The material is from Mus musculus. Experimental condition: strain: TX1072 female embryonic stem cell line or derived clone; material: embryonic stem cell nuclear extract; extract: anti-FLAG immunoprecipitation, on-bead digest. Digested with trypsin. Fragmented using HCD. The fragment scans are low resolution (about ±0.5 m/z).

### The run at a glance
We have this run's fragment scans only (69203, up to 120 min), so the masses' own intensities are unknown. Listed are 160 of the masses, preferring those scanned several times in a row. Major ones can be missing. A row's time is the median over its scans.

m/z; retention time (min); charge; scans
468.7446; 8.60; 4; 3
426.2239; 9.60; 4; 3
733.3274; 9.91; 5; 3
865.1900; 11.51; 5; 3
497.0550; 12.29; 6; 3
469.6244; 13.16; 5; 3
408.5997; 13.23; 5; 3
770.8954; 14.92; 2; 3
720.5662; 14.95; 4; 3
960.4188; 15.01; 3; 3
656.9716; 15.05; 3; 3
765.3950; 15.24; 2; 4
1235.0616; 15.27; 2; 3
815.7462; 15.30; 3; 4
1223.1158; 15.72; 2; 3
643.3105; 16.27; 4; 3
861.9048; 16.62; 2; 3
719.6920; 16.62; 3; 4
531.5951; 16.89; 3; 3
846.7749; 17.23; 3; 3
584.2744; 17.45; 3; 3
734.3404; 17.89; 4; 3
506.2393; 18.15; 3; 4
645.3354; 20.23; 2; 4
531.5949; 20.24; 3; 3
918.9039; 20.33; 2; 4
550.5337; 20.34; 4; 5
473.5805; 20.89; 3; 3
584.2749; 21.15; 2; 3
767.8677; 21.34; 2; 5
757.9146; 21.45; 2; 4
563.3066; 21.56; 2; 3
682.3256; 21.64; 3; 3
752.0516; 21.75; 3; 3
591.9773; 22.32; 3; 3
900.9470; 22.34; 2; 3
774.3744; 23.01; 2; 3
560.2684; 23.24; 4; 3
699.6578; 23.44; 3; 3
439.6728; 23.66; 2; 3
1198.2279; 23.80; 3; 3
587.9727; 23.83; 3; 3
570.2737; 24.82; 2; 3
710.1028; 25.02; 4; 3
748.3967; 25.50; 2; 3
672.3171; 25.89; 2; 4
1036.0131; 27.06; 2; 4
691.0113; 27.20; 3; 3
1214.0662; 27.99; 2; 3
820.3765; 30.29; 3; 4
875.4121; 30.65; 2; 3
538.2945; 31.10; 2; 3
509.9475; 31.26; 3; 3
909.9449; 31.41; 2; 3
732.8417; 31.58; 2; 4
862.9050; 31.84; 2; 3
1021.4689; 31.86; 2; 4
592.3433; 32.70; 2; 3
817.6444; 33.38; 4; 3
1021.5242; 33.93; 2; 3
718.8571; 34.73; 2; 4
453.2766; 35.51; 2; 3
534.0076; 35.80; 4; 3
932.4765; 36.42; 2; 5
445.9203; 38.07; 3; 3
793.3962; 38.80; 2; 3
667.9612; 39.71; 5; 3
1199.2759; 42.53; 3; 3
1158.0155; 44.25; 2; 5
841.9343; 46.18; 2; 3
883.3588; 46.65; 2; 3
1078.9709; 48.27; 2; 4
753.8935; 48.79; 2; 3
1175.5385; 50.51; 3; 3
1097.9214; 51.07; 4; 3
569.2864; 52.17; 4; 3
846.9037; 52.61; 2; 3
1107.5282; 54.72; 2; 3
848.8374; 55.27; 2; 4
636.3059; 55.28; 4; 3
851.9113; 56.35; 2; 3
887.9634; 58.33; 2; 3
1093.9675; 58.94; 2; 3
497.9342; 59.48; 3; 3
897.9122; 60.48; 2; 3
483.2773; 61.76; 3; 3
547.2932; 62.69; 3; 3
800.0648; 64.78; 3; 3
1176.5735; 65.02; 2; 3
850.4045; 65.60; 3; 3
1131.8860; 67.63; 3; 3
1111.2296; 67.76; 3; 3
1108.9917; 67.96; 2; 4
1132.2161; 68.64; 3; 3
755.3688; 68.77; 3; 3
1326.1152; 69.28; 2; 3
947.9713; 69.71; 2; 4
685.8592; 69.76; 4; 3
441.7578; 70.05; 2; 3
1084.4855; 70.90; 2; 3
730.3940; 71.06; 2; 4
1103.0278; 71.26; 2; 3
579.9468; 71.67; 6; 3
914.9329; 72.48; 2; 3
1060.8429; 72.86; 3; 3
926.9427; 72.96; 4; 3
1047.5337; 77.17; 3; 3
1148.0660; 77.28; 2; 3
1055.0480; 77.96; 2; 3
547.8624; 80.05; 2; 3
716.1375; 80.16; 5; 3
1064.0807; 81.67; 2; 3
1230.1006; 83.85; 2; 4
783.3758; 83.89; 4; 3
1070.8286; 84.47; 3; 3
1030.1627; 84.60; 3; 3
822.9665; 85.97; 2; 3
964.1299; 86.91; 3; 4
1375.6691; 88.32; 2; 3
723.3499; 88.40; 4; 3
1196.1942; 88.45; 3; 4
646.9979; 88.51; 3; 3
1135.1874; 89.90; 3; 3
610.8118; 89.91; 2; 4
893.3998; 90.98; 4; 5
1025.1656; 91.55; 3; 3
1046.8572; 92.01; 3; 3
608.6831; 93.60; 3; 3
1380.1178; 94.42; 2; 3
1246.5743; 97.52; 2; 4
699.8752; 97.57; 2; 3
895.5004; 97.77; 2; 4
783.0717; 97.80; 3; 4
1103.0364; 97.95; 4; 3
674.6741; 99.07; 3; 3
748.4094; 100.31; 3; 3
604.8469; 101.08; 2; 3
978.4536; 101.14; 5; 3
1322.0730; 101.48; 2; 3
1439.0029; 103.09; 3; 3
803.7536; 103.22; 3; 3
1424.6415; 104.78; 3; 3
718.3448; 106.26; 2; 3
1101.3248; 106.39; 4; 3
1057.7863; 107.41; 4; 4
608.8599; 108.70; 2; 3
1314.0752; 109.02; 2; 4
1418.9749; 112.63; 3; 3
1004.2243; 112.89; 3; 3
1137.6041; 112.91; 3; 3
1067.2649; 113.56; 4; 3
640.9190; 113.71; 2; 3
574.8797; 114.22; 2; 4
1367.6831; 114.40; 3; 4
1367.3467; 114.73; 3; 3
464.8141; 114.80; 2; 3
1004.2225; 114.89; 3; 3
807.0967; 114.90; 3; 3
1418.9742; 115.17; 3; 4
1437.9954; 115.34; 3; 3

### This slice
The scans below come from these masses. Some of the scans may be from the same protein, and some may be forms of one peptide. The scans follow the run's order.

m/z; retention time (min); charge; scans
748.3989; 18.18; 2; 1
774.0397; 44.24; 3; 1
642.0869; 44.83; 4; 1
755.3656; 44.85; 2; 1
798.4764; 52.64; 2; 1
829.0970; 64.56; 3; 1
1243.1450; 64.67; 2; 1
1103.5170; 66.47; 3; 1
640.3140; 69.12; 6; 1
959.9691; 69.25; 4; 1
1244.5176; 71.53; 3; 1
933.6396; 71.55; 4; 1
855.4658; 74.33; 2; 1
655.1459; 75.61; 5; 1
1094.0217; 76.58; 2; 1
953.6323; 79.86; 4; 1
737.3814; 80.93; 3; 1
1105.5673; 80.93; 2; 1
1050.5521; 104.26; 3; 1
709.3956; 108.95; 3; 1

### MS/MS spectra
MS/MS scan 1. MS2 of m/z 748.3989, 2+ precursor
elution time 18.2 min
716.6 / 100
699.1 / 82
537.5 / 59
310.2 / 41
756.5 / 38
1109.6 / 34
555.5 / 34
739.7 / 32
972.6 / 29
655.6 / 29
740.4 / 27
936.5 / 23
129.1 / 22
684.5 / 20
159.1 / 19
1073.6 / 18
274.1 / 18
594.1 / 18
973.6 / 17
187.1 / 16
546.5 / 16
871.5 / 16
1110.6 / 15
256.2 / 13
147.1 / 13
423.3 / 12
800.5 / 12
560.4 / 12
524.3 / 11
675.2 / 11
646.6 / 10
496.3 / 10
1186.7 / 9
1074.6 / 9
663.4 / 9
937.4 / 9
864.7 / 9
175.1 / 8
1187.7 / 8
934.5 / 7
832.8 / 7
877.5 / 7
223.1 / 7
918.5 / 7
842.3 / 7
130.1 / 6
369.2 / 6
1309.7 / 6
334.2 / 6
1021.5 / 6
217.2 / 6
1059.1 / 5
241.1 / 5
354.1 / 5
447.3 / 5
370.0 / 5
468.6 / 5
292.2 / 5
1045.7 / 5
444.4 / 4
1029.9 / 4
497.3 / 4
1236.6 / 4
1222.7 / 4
Matches:
#1 SVSIHTDPVHIYK (99%)
From: IQ motif containing GTPase activating protein 3 (Iqgap3, F8VQ29)
Annotated peaks:
- y1, 147.1
- y2, 310.2
- y3, 423.3
- y4, 560.4
- y6, 756.5
- y7, 871.5
- y8, 972.6
- y9, 1109.6
- y9^2, 555.5
- y10, 1222.7
- y11, 1309.7
- y11^2, 655.6
- b2, 187.1
- b3, 274.1
- b5, 524.3
- b9, 936.5
- b10, 1073.6
- b10^2, 537.5
- b11, 1186.7
- b11^2, 594.1
- y1-H2O, 129.1
- y2-H2O, 292.2
- y9-H2O^2, 546.5
- b3-H2O, 256.2
- b4-H2O, 369.2
- b9-H2O, 918.5
- a2, 159.1
- a5, 496.3
- parent-H2O^2, 739.7
- b9 13C, 937.4
- y8 13C, 973.6
- b10 13C, 1074.6
- y9 13C, 1110.6
- b11 13C, 1187.7

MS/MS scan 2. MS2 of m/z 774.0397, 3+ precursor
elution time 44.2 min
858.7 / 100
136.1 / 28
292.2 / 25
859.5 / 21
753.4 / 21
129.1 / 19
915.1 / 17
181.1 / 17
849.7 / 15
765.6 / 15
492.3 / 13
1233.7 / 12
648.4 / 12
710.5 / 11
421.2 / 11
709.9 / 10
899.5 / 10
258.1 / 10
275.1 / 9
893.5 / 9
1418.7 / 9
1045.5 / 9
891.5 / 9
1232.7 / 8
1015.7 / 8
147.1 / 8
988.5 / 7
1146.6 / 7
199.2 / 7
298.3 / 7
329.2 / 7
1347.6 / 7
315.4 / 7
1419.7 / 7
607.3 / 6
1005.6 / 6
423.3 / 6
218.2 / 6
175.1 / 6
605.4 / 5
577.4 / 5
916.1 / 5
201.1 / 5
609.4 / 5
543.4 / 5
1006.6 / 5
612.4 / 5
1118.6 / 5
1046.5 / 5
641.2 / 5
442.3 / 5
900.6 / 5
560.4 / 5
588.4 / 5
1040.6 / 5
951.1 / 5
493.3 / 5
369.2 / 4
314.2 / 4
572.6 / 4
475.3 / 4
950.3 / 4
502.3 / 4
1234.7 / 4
Matches:
#1 YQEALPTVANSTGPHAASCFGAK (99%)
From: Catenin delta-1 (Ctnnd1, P30999)
Annotated peaks:
- y1, 147.1
- y2, 218.2
- y6, 612.4
- y9, 891.5
- y10, 988.5
- y11, 1045.5
- y12, 1146.6
- y13, 1233.7
- y14, 1347.6
- y15, 1418.7
- y15^2, 709.9
- y18^2, 858.7
- y19^2, 915.1
- b2, 292.2
- b3, 421.2
- b4, 492.3
- b5, 605.4
- y1-H2O, 129.1
- y2-NH3, 201.1
- y3-NH3, 258.1
- y18-H2O^2, 849.7
- b4-NH3, 475.3
- a5, 577.4
- y3 or b2-NH3, 275.1
- Y immonium, 136.1
- b4 13C, 493.3
- y11 13C, 1046.5
- y13 13C, 1234.7
- y15 13C, 1419.7

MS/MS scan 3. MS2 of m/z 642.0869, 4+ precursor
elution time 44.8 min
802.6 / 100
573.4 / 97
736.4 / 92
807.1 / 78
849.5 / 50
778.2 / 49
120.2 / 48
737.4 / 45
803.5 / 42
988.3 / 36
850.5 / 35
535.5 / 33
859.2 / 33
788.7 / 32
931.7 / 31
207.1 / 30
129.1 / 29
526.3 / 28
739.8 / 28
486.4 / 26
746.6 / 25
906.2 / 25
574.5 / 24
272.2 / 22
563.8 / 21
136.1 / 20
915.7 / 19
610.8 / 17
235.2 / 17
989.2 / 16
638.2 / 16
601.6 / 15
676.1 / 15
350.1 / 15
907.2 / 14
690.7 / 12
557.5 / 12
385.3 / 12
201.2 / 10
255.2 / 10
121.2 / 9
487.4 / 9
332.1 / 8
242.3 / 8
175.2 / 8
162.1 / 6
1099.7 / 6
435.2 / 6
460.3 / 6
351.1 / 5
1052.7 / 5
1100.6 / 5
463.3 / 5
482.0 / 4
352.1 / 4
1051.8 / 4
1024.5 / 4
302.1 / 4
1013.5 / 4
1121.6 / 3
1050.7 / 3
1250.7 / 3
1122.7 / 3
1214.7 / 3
Matches:
#1 FSDLKLNGPQDHNHLLYSTIPR (99%)
From: Catenin delta-1 (Ctnnd1, P30999)
Annotated peaks:
- y1, 175.2
- y2, 272.2
- y3, 385.3
- y4, 486.4
- y5, 573.4
- y6, 736.4
- y7, 849.5
- y8^2, 482.0
- y9, 1099.7
- y11^2, 676.1
- y16^2, 931.7
- y17^2, 988.3
- y19^3, 739.8
- y20^3, 778.2
- y21^3, 807.1
- b2, 235.2
- b3, 350.1
- b4, 463.3
- b14^2, 802.6
- b14^3, 535.5
- b15^2, 859.2
- b16^2, 915.7
- b16^3, 610.8
- y2-NH3, 255.2
- b3-H2O, 332.1
- a2, 207.1
- a4, 435.2
- F immonium, 120.2
- Y immonium, 136.1
- y4 13C, 487.4
- y5 13C, 574.5
- y6 13C, 737.4
- y7 13C, 850.5

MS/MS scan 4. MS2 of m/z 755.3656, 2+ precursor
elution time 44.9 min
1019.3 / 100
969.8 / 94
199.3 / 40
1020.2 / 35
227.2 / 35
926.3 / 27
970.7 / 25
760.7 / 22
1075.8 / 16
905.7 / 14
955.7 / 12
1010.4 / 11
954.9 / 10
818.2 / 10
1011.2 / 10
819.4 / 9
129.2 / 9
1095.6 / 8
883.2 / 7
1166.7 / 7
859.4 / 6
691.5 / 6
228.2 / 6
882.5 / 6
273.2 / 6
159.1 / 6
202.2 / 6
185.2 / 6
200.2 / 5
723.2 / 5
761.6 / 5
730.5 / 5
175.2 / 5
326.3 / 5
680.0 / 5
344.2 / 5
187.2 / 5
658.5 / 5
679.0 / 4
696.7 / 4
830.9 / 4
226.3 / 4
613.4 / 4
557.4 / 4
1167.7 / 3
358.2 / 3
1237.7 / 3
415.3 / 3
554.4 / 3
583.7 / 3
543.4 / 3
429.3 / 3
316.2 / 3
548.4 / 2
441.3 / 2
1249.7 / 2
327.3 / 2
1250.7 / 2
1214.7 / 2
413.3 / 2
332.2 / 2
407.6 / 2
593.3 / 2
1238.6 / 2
Matches:
#1 SNAAAYLQHLCYR (90%)
From: Catenin delta-1 (Ctnnd1, P30999)
Annotated peaks:
- y1, 175.2
- y3, 441.3
- y4, 554.4
- y8, 1095.6
- y8^2, 548.4
- y9, 1166.7
- y10, 1237.7
- b2, 202.2
- b3, 273.2
- b4, 344.2
- b5, 415.3
- b2-NH3, 185.2
- b4-H2O, 326.3
- a4, 316.2
- y9 13C, 1167.7
- y10 13C, 1238.6

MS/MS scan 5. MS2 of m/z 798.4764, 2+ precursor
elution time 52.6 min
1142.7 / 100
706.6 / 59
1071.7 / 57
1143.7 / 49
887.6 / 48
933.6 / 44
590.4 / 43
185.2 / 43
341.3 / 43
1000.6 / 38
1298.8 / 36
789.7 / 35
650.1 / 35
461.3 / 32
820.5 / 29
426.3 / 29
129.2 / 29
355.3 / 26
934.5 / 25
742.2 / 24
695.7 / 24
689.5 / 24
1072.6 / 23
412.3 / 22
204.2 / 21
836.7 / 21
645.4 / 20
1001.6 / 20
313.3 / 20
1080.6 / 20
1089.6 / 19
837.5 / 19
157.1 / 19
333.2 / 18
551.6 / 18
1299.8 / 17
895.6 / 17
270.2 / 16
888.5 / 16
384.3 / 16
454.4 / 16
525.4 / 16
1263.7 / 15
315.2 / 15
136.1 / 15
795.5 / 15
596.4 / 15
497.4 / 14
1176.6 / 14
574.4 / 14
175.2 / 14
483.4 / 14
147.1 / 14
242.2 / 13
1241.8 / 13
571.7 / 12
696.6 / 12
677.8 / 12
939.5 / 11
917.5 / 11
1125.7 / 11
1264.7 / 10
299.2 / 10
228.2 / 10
Matches:
#1 IALGVAAINQAIKEGK (99%)
From: IQ motif containing GTPase activating protein 3 (Iqgap3, F8VQ29)
Annotated peaks:
- y1, 147.1
- y2, 204.2
- y3, 333.2
- y4, 461.3
- y5, 574.4
- y6, 645.4
- y8, 887.6
- y9, 1000.6
- y10, 1071.7
- y11, 1142.7
- y12, 1241.8
- y13, 1298.8
- y13^2, 650.1
- y14^2, 706.6
- y15^2, 742.2
- b2, 185.2
- b4, 355.3
- b5, 454.4
- b6, 525.4
- b7, 596.4
- b13, 1263.7
- y1-H2O, 129.2
- y3-H2O, 315.2
- y11-NH3, 1125.7
- b10-H2O, 933.6
- a2, 157.1
- a3, 270.2
- a5, 426.3
- a6, 497.4
- a9, 795.5
- parent-H2O^2, 789.7
- y8 13C, 888.5
- b10-H2O 13C, 934.5
- y9 13C, 1001.6
- y10 13C, 1072.6
- y11 13C, 1143.7
- b13 13C, 1264.7
- y13 13C, 1299.8

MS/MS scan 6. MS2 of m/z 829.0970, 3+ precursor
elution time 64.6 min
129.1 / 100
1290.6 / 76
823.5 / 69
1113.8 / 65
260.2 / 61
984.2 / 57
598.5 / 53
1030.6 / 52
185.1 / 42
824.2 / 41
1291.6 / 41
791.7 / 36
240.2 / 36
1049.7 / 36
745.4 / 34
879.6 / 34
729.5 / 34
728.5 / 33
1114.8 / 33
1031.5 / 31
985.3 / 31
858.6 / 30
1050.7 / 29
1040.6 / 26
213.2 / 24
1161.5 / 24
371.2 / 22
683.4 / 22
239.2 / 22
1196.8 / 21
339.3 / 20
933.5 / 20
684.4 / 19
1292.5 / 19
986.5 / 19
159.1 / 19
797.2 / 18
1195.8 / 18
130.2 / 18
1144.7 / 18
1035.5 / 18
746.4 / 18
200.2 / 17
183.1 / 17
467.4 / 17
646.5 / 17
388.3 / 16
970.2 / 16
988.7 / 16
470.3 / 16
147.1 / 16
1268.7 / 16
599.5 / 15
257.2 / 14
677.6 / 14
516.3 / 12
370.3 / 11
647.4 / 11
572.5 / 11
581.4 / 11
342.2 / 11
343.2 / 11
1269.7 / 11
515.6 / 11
Matches:
#1 TLDRSGDLGDMEPLKGAPLMQKI (90%)
From: Catenin delta-1 (Ctnnd1, P30999)
Annotated peaks:
- y2, 260.2
- y3, 388.3
- y6, 729.5
- y11, 1195.8
- y11^2, 598.5
- y13^2, 728.5
- b7, 745.4
- b8, 858.6
- b10, 1030.6
- b11, 1161.5
- b12, 1290.6
- b19^2, 984.2
- b20^2, 1049.7
- b21^2, 1113.8
- y3-H2O, 370.3
- b11-H2O^2, 572.5
- b20-H2O^2, 1040.6
- b11^2 or y16^3, 581.4
- parent-H2O^3, 823.5
- b7 13C, 746.4
- b10 13C, 1031.5
- b12 13C, 1291.6

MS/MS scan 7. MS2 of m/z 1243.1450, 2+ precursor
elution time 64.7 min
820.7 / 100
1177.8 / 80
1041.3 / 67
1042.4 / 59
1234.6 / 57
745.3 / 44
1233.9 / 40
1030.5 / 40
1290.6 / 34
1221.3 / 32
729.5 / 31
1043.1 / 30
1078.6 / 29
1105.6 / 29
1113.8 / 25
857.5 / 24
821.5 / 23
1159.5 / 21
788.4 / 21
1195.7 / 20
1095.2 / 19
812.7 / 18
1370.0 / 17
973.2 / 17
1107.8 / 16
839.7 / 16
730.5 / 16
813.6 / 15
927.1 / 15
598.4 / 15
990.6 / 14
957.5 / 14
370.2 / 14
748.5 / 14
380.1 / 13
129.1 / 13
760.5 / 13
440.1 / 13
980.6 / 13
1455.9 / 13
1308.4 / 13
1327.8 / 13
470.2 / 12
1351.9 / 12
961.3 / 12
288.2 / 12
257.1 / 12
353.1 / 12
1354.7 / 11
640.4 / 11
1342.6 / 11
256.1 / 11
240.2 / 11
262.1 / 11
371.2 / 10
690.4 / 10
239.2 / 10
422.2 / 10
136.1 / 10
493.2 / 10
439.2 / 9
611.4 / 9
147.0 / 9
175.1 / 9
The same neutral mass as scan 6, at another charge and at about the same time. Recurring here: that scan's b7, b10, b12, b21^2, y6, y11 and y11^2.
Matches:
#1 TLDRSGDLGDMEPLKGAPLMQKI (90%)
From: Catenin delta-1 (Ctnnd1, P30999)
Annotated peaks:
- y6, 729.5
- y8, 857.5
- y11, 1195.7
- y11^2, 598.4
- y13, 1455.9
- y20^2, 1078.6
- b7, 745.3
- b10, 1030.5
- b12, 1290.6
- b21^2, 1113.8
- b22^2, 1177.8
- parent-H2O^2, 1234.6
- y6 13C, 730.5

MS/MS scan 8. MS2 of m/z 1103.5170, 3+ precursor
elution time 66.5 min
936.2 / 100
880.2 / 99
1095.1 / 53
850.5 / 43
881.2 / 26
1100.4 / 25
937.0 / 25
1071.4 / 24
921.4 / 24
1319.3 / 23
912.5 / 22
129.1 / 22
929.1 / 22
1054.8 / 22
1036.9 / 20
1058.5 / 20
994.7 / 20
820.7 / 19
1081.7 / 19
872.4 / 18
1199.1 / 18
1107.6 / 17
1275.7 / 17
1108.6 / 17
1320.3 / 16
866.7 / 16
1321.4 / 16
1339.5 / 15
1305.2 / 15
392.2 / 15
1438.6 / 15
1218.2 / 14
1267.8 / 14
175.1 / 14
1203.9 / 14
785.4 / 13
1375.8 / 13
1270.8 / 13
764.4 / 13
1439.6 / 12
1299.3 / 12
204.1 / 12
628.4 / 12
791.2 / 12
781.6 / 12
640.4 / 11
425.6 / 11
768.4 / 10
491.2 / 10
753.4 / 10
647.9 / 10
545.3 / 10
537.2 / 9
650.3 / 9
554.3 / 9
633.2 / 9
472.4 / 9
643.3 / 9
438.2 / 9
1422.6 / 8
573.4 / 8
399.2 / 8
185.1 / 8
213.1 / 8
Matches:
#1 LRSYEDM[+15.9949]IGEEVPPDQYYWAPLAQHER (99%)
From: Catenin delta-1 (Ctnnd1, P30999)
Annotated peaks:
- y1, 175.1
- y5, 640.4
- y6, 753.4
- y7, 850.5
- y8, 921.4
- y9, 1107.6
- y10, 1270.8
- y12^2, 781.6
- y15^2, 936.2
- b6, 764.4
- b9, 1081.7
- b11, 1339.5
- b12, 1438.6
- b13^2, 768.4
- b12 13C, 1439.6

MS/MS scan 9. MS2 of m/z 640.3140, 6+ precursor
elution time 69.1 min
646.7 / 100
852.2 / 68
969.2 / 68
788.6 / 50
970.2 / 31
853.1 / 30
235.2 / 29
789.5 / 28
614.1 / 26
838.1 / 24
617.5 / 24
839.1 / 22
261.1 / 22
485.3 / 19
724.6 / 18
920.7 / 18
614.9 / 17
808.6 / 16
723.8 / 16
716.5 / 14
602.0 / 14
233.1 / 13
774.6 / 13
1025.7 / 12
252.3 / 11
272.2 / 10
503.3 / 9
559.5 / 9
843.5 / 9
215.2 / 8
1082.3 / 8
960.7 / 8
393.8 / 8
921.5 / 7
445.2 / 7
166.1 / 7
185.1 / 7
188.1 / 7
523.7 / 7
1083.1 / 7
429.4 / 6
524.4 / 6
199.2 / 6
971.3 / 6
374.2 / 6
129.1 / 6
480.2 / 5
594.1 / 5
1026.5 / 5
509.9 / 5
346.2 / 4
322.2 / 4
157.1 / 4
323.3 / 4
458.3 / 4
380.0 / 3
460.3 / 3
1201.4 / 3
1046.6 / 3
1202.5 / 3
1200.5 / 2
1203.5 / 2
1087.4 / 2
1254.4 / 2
Matches:
#1 MEIVDHALHALTDEVIIPHSGWEREPNEDCKPR (99%)
From: Catenin delta-1 (Ctnnd1, P30999)
Annotated peaks:
- y2, 272.2
- y4, 503.3
- y4^2, 252.3
- y9, 1087.4
- y13^2, 808.6
- y14^2, 852.2
- y15^2, 920.7
- y16^2, 969.2
- y16^3, 646.7
- y17^2, 1025.7
- y18^2, 1082.3
- b2, 261.1
- b3, 374.2
- b9, 1046.6
- b9^2, 523.7
- b10^2, 559.5
- b13^2, 723.8
- b14^2, 788.6
- b15^2, 838.1
- y1-H2O, 157.1
- y4-H2O, 485.3
- a2, 233.1
- a3, 346.2

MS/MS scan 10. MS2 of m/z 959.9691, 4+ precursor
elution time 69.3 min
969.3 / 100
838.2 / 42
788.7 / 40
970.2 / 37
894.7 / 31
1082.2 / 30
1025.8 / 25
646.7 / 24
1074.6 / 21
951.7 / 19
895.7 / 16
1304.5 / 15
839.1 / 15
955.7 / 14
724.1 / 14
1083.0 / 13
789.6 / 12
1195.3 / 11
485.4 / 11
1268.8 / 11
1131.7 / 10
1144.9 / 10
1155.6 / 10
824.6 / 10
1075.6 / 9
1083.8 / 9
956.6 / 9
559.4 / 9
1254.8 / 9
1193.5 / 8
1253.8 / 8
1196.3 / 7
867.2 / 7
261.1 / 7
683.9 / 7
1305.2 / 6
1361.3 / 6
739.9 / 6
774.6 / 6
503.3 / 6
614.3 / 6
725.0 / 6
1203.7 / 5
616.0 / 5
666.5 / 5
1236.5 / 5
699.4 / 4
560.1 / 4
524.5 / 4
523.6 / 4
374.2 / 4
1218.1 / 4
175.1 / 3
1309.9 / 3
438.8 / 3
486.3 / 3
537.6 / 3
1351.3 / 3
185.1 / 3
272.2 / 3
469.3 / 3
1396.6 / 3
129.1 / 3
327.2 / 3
Same neutral mass as scan 9, at another charge and at about the same time. Recurring here: that scan's b14^2, b15^2, y2, y4, y16^2, y16^3, y17^2 and y18^2.
Matches:
#1 MEIVDHALHALTDEVIIPHSGWEREPNEDCKPR (99%)
From: Catenin delta-1 (Ctnnd1, P30999)
Annotated peaks:
- y1, 175.1
- y2, 272.2
- y4, 503.3
- y16^2, 969.3
- y16^3, 646.7
- y17^2, 1025.8
- y18^2, 1082.2
- y19^2, 1131.7
- y21^2, 1253.8
- y22^2, 1304.5
- y30^3, 1155.6
- b2, 261.1
- b3, 374.2
- b10^2, 559.4
- b11^2, 616.0
- b12^2, 666.5
- b13^2, 724.1
- b14^2, 788.7
- b15^2, 838.2
- b16^2, 894.7
- y4-H2O, 485.4
- parent-H2O^4, 955.7

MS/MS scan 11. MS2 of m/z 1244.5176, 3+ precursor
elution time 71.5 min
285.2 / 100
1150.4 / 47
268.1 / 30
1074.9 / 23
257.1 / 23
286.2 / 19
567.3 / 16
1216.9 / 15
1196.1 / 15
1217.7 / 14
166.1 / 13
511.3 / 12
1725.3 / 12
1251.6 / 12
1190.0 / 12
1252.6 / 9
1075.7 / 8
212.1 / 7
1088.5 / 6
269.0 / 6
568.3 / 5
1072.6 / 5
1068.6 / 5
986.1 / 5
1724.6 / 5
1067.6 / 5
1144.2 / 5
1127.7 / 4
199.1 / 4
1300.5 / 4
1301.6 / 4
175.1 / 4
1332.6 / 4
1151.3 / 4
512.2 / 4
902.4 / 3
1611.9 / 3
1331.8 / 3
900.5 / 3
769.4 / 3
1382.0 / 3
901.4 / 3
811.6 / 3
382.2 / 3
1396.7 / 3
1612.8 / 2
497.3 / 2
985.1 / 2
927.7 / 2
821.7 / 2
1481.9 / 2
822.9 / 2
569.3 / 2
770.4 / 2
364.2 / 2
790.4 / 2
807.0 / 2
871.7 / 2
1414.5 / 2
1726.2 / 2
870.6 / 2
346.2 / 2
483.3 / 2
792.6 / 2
Matches:
#1 FHPEPYGLEDDQRSMGYDDLDYGMMSDYGTAR (90%)
From: Catenin delta-1 (Ctnnd1, P30999)
Annotated peaks:
- y1, 175.1
- y5, 567.3
- y7, 769.4
- y8, 900.5
- y10, 1088.5
- y11, 1251.6
- y21^2, 1216.9
- y23^2, 1331.8
- b2, 285.2
- b3, 382.2
- b4, 511.3
- b11, 1300.5
- b2-NH3, 268.1
- a2, 257.1
- b4 13C, 512.2
- y5 13C, 568.3
- y11 13C, 1252.6
- b11 13C, 1301.6

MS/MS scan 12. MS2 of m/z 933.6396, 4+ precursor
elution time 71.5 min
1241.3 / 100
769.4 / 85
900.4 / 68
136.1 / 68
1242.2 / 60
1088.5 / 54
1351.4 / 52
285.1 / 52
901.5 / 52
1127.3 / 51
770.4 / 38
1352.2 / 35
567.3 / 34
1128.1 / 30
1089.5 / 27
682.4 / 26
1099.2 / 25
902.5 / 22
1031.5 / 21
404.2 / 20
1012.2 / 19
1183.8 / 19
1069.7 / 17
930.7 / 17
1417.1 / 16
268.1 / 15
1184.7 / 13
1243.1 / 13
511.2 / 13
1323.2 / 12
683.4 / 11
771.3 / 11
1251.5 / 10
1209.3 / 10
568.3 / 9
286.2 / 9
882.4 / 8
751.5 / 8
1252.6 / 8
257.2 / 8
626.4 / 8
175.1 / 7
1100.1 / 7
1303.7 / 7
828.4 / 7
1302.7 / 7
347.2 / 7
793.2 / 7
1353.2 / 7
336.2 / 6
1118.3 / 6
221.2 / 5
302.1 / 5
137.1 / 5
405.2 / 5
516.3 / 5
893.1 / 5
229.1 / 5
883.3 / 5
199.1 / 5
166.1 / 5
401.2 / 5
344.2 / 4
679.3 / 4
The same neutral mass as scan 11, at another charge and at about the same time. The peaks in common include that scan's b2, b4, y1, y5, y7, y8, y10 and y11.
Matches:
#1 FHPEPYGLEDDQRSMGYDDLDYGMMSDYGTAR (99%)
From: Catenin delta-1 (Ctnnd1, P30999)
Annotated peaks:
- y1, 175.1
- y3, 347.2
- y4, 404.2
- y5, 567.3
- y6, 682.4
- y7, 769.4
- y8, 900.4
- y9, 1031.5
- y9^2, 516.3
- y10, 1088.5
- y11, 1251.5
- y11^2, 626.4
- b2, 285.1
- b4, 511.2
- b7, 828.4
- b13^2, 793.2
- b16^2, 930.7
- b17^2, 1012.2
- b18^2, 1069.7
- b19^2, 1127.3
- b20^2, 1183.8
- b21^2, 1241.3
- b23^2, 1351.4
- y2-NH3, 229.1
- b2-NH3, 268.1
- a2, 257.2
- Y immonium, 136.1
- y4 13C, 405.2
- y5 13C, 568.3
- y6 13C, 683.4
- y7 13C, 770.4
- y10 13C, 1089.5
- y11 13C, 1252.6

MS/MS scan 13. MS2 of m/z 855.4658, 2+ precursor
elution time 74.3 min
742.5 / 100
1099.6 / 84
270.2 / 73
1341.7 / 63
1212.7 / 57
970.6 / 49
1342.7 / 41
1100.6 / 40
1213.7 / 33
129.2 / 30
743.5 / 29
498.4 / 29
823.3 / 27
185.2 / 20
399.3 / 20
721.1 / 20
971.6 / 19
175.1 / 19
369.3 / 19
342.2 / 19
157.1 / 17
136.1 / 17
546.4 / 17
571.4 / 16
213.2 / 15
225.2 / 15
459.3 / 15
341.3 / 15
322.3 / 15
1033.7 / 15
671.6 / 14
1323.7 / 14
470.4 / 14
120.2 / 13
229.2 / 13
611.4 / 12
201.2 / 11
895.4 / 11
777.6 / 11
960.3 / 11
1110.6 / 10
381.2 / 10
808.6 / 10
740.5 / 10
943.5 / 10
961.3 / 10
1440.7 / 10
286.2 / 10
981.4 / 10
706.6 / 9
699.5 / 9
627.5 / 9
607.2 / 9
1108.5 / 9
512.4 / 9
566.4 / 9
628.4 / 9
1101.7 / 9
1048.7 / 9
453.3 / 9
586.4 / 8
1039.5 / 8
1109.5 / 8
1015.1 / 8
Matches:
#1 GVLVEIEDLPVSHFR (99%)
From: IQ motif containing GTPase activating protein 3 (Iqgap3, F8VQ29)
Annotated peaks:
- y1, 175.1
- y2, 322.3
- y3, 459.3
- y4, 546.4
- y6, 742.5
- y8, 970.6
- y9, 1099.6
- y10, 1212.7
- y11, 1341.7
- y11^2, 671.6
- y12, 1440.7
- y12^2, 721.1
- y13^2, 777.6
- b2, 157.1
- b3, 270.2
- b4, 369.3
- b5, 498.4
- b6, 611.4
- b7, 740.5
- y5-H2O, 627.5
- y11-H2O, 1323.7
- a2, 129.2
- a4, 341.3
- a5, 470.4
- F immonium, 120.2
- y6 13C, 743.5
- y8 13C, 971.6
- y9 13C, 1100.6
- y10 13C, 1213.7
- y11 13C, 1342.7

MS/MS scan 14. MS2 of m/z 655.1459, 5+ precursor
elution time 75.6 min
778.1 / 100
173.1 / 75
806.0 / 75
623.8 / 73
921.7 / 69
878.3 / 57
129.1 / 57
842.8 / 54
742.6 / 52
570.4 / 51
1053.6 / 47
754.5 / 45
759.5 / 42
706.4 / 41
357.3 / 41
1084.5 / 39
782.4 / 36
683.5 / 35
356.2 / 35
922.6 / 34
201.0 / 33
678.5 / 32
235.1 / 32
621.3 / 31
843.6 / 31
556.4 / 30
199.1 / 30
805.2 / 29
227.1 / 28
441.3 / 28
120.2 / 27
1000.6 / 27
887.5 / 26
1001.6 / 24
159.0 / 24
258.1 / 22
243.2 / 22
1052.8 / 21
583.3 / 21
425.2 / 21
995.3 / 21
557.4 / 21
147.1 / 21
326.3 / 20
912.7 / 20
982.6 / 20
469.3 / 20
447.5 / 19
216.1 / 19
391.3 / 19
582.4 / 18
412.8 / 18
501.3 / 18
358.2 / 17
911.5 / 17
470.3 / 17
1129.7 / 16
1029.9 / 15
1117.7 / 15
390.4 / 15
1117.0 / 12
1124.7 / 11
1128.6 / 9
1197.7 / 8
Matches:
#1 FAHLLNQSQEDFSAEAELLKLQEEVVRK (99%)
From: a variant or close relative of IQ motif containing GTPase activating protein 3 (Iqgap3, F8VQ29)
Annotated peaks:
- y1, 147.1
- y4, 501.3
- y7, 887.5
- y8, 1000.6
- y9, 1128.6
- y12^2, 742.6
- y13^2, 778.1
- y14^2, 842.8
- y15^2, 878.3
- y16^2, 921.7
- y17^2, 995.3
- y18^2, 1052.8
- y19^2, 1117.0
- b3, 356.2
- b4, 469.3
- b4^2, 235.1
- b5, 582.4
- b7^2, 412.8
- b8, 911.5
- y1-H2O, 129.1
- y8-H2O, 982.6
- y16-H2O^2, 912.7
- a4, 441.3
- y6 or b13^2, 759.5
- F immonium, 120.2

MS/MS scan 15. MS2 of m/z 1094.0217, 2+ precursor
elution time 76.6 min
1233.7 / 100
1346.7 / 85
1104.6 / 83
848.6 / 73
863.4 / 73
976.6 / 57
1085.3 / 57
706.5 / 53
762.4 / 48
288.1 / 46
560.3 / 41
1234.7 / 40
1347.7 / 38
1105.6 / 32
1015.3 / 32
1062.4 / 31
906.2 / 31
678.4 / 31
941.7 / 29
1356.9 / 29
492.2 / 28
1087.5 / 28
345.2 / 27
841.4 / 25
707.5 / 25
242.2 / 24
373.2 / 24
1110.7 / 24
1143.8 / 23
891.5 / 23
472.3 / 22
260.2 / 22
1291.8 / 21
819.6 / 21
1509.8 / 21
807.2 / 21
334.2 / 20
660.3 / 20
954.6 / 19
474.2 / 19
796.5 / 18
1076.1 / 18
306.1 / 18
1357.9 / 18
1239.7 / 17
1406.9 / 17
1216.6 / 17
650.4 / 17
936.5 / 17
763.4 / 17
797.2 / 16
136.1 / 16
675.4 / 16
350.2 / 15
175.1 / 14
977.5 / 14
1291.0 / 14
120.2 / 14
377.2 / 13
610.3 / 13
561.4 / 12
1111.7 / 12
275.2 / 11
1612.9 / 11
Matches:
#1 GTFADWYLEQLTSDREQK (99%)
From: IQ motif containing GTPase activating protein 3 (Iqgap3, F8VQ29)
Annotated peaks:
- y2, 275.2
- y4, 560.3
- y5, 675.4
- y6, 762.4
- y7, 863.4
- y8, 976.6
- y9, 1104.6
- y10, 1233.7
- y11, 1346.7
- y12, 1509.8
- y13^2, 848.6
- y14^2, 906.2
- y15^2, 941.7
- y16^2, 1015.3
- b3, 306.1
- b4, 377.2
- b5, 492.2
- b6, 678.4
- b7, 841.4
- y9-NH3, 1087.5
- y10-NH3, 1216.6
- b3-H2O, 288.1
- b5-H2O, 474.2
- b6-H2O, 660.3
- b8-H2O, 936.5
- a6, 650.4
- parent-H2O^2, 1085.3
- F immonium, 120.2
- Y immonium, 136.1
- y4 13C, 561.4
- y6 13C, 763.4
- y8 13C, 977.5
- y9 13C, 1105.6
- y10 13C, 1234.7
- y11 13C, 1347.7

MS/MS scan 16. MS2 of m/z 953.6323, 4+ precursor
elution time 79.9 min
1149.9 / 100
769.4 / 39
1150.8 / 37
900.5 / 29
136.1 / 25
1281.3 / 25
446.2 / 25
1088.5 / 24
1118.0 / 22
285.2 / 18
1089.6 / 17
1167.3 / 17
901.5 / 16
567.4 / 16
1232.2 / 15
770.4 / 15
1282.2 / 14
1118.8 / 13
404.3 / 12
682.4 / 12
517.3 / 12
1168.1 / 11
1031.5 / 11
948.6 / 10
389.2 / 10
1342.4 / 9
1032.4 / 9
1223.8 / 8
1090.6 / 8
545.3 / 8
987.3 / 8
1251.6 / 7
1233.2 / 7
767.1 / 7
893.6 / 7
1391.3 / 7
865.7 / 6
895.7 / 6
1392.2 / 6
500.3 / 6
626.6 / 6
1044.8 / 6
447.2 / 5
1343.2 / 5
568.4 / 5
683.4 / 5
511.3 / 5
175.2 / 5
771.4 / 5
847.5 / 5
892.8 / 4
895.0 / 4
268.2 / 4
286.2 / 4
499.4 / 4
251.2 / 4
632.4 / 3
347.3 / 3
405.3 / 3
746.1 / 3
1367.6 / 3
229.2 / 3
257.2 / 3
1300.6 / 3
Matches: not identified

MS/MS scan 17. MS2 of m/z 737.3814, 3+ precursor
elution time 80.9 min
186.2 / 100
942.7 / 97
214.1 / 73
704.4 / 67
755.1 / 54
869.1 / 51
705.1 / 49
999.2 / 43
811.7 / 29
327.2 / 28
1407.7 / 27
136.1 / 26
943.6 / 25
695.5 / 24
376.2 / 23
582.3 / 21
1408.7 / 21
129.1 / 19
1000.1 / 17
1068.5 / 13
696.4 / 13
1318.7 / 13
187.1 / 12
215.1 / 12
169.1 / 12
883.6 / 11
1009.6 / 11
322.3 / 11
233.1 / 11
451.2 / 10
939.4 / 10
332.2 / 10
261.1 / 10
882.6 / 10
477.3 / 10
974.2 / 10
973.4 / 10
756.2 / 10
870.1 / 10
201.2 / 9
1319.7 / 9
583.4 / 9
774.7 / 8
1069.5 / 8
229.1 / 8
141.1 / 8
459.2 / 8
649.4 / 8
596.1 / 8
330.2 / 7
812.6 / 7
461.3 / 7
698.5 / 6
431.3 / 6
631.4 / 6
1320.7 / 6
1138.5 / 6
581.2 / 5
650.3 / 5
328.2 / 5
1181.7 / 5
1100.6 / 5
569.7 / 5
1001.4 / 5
Matches:
#1 NVIFDITPGDEAGRFFVNAK (99%)
From: IQ motif containing GTPase activating protein 3 (Iqgap3, F8VQ29)
Annotated peaks:
- y3, 332.2
- y4, 431.3
- y9, 1009.6
- y10, 1138.5
- y10^2, 569.7
- y13, 1407.7
- y13^2, 704.4
- y14^2, 755.1
- y15^2, 811.7
- y16^2, 869.1
- y17^2, 942.7
- y18^2, 999.2
- b2, 214.1
- b3, 327.2
- y1-H2O, 129.1
- y2-NH3, 201.2
- y13-H2O^2, 695.5
- b8-NH3, 883.6
- a2, 186.2
- y13 13C, 1408.7

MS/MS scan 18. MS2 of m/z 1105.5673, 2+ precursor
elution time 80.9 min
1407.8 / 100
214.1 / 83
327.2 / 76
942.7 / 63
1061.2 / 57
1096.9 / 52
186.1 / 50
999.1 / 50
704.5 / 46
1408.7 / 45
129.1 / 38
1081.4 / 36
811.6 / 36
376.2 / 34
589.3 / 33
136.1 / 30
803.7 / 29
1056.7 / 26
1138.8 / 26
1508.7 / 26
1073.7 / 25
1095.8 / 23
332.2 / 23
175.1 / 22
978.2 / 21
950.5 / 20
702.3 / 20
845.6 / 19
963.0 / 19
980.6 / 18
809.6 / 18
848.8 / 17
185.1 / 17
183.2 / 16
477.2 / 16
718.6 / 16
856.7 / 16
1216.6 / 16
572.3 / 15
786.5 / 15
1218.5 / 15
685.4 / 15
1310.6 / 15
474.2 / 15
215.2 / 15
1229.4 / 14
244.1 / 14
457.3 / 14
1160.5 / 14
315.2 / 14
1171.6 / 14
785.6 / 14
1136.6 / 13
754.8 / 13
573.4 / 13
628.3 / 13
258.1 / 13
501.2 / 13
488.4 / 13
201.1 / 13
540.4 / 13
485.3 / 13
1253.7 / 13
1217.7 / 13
Same neutral mass as scan 17, in a different charge state and at about the same time. The peaks in common include that scan's b2, b3, y3, y13, y13^2, y15^2, y17^2 and y18^2.
Matches:
#1 NVIFDITPGDEAGRFFVNAK (99%)
From: IQ motif containing GTPase activating protein 3 (Iqgap3, F8VQ29)
Annotated peaks:
- y3, 332.2
- y11, 1253.7
- y12, 1310.6
- y13, 1407.8
- y13^2, 704.5
- y14, 1508.7
- y15^2, 811.6
- y17^2, 942.7
- y18^2, 999.1
- b2, 214.1
- b3, 327.2
- b4, 474.2
- b5, 589.3
- b6, 702.3
- y1-H2O, 129.1
- y2-NH3, 201.1
- y3-NH3, 315.2
- b4-NH3, 457.3
- b5-NH3, 572.3
- b6-NH3, 685.4
- b7-H2O, 785.6
- b7-NH3, 786.5
- a2, 186.1
- parent-H2O^2, 1096.9
- y13 13C, 1408.7

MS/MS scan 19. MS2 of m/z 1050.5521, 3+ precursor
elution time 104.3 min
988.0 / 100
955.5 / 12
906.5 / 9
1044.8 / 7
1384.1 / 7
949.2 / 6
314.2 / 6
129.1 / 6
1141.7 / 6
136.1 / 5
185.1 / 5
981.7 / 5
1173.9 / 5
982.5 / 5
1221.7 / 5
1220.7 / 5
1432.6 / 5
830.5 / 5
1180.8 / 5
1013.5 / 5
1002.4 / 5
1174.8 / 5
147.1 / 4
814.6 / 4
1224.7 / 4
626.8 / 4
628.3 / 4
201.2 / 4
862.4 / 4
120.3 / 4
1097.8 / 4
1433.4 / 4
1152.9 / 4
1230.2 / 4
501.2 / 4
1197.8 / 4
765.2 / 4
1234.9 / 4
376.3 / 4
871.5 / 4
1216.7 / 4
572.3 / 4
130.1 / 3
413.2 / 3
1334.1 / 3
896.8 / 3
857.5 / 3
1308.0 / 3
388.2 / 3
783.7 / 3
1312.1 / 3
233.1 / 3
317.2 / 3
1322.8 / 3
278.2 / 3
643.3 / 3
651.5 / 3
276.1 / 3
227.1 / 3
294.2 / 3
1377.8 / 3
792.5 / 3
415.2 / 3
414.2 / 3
Matches:
#1 GMPPPSNWRQPELPEVIAMLGFR[+0.9840]LDAVK (45%)
#2 GMPPPSNWRQPELPEVIAMLGFRLDAVK with an M+1 precursor (10%)
From: Catenin delta-1 (Ctnnd1, P30999), if the peptide is right
Annotated peaks for the first candidate:
- y1, 147.1
- y3, 317.2
- y8, 906.5
- y11, 1221.7
- y15^2, 830.5
- y25^3, 955.5
- y26^3, 988.0
- b12, 1377.8
- b22^2, 1224.7
- y1-H2O, 129.1
- F immonium, 120.3

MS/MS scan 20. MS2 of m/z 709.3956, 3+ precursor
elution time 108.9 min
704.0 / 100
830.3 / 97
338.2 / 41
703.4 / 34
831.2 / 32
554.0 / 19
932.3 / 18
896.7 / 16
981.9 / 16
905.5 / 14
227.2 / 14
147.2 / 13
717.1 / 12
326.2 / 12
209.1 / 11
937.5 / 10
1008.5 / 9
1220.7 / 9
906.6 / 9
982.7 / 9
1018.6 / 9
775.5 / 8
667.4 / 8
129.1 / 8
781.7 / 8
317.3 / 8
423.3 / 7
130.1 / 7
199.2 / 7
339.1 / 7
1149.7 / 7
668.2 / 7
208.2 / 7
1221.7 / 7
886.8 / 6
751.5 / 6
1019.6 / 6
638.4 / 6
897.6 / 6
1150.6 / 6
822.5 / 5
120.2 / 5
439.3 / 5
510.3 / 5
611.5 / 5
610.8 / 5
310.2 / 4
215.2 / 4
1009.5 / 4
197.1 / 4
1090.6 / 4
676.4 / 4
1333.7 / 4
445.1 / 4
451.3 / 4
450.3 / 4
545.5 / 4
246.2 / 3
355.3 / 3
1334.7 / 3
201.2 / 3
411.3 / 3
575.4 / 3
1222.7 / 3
Matches:
#1 QPELPEVIAMLGFRLDAVK (99%)
From: Catenin delta-1 (Ctnnd1, P30999)
Annotated peaks:
- y1, 147.2
- y2, 246.2
- y3, 317.3
- y8, 905.5
- y9, 1018.6
- y10, 1149.7
- y10^2, 575.4
- y11, 1220.7
- y11^2, 610.8
- y12, 1333.7
- y12^2, 667.4
- y13^2, 717.1
- y14^2, 781.7
- y15^2, 830.3
- y15^3, 554.0
- y16^2, 886.8
- b3, 355.3
- b11, 1221.7
- y1-H2O, 129.1
- b2-H2O, 208.2
- b2-NH3, 209.1
- b3-NH3, 338.2
- b4-H2O, 450.3
- b4-NH3, 451.3
- b6-H2O, 676.4
- b7-H2O, 775.5
- b10-H2O, 1090.6
- b16-H2O^2, 896.7
- b17-H2O^2, 932.3
- b18-H2O^2 or b18-NH3^2, 981.9
- parent-H2O^3, 703.4
- F immonium, 120.2
- y9 13C, 1019.6
- y10 13C, 1150.6
- b11 13C, 1222.7
- y12 13C, 1334.7

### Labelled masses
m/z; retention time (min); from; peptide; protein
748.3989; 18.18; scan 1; SVSIHTDPVHIYK; Iqgap3
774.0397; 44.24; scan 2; YQEALPTVANSTGPHAASCFGAK; Ctnnd1
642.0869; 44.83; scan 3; FSDLKLNGPQDHNHLLYSTIPR; Ctnnd1
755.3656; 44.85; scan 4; SNAAAYLQHLCYR; Ctnnd1
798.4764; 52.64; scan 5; IALGVAAINQAIKEGK; Iqgap3
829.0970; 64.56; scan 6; TLDRSGDLGDMEPLKGAPLMQKI; Ctnnd1
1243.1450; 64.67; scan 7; TLDRSGDLGDMEPLKGAPLMQKI; Ctnnd1
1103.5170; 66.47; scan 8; LRSYEDM[+15.9949]IGEEVPPDQYYWAPLAQHER; Ctnnd1
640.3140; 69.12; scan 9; MEIVDHALHALTDEVIIPHSGWEREPNEDCKPR; Ctnnd1
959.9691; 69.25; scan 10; MEIVDHALHALTDEVIIPHSGWEREPNEDCKPR; Ctnnd1
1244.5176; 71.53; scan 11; FHPEPYGLEDDQRSMGYDDLDYGMMSDYGTAR; Ctnnd1
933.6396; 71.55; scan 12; FHPEPYGLEDDQRSMGYDDLDYGMMSDYGTAR; Ctnnd1
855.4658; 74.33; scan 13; GVLVEIEDLPVSHFR; Iqgap3
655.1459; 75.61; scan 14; FAHLLNQSQEDFSAEAELLKLQEEVVRK; a variant or close relative of Iqgap3
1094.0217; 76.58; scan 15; GTFADWYLEQLTSDREQK; Iqgap3
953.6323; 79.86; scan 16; not assigned; -
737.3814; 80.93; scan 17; NVIFDITPGDEAGRFFVNAK; Iqgap3
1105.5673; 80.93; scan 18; NVIFDITPGDEAGRFFVNAK; Iqgap3
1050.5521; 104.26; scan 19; GMPPPSNWRQPELPEVIAMLGFR[+0.9840]LDAVK (only a guess); Ctnnd1, if the peptide is right
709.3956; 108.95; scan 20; QPELPEVIAMLGFRLDAVK; Ctnnd1

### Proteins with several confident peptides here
- Scans 1, 5, 13, 14, 15, 17 and 18: 6 peptides of IQ motif containing GTPase activating protein 3 (Iqgap3, F8VQ29) or of its close relatives.
- Scans 2, 3, 4, 6, 7, 8, 9, 10, 11, 12 and 20: 8 peptides of Catenin delta-1 (Ctnnd1, P30999). These scans cover residues 80-101, 275-306, 318-344, 365-396, 487-519, 600-622 and 916-938 of its 938 residues. Scan 19 may belong here too.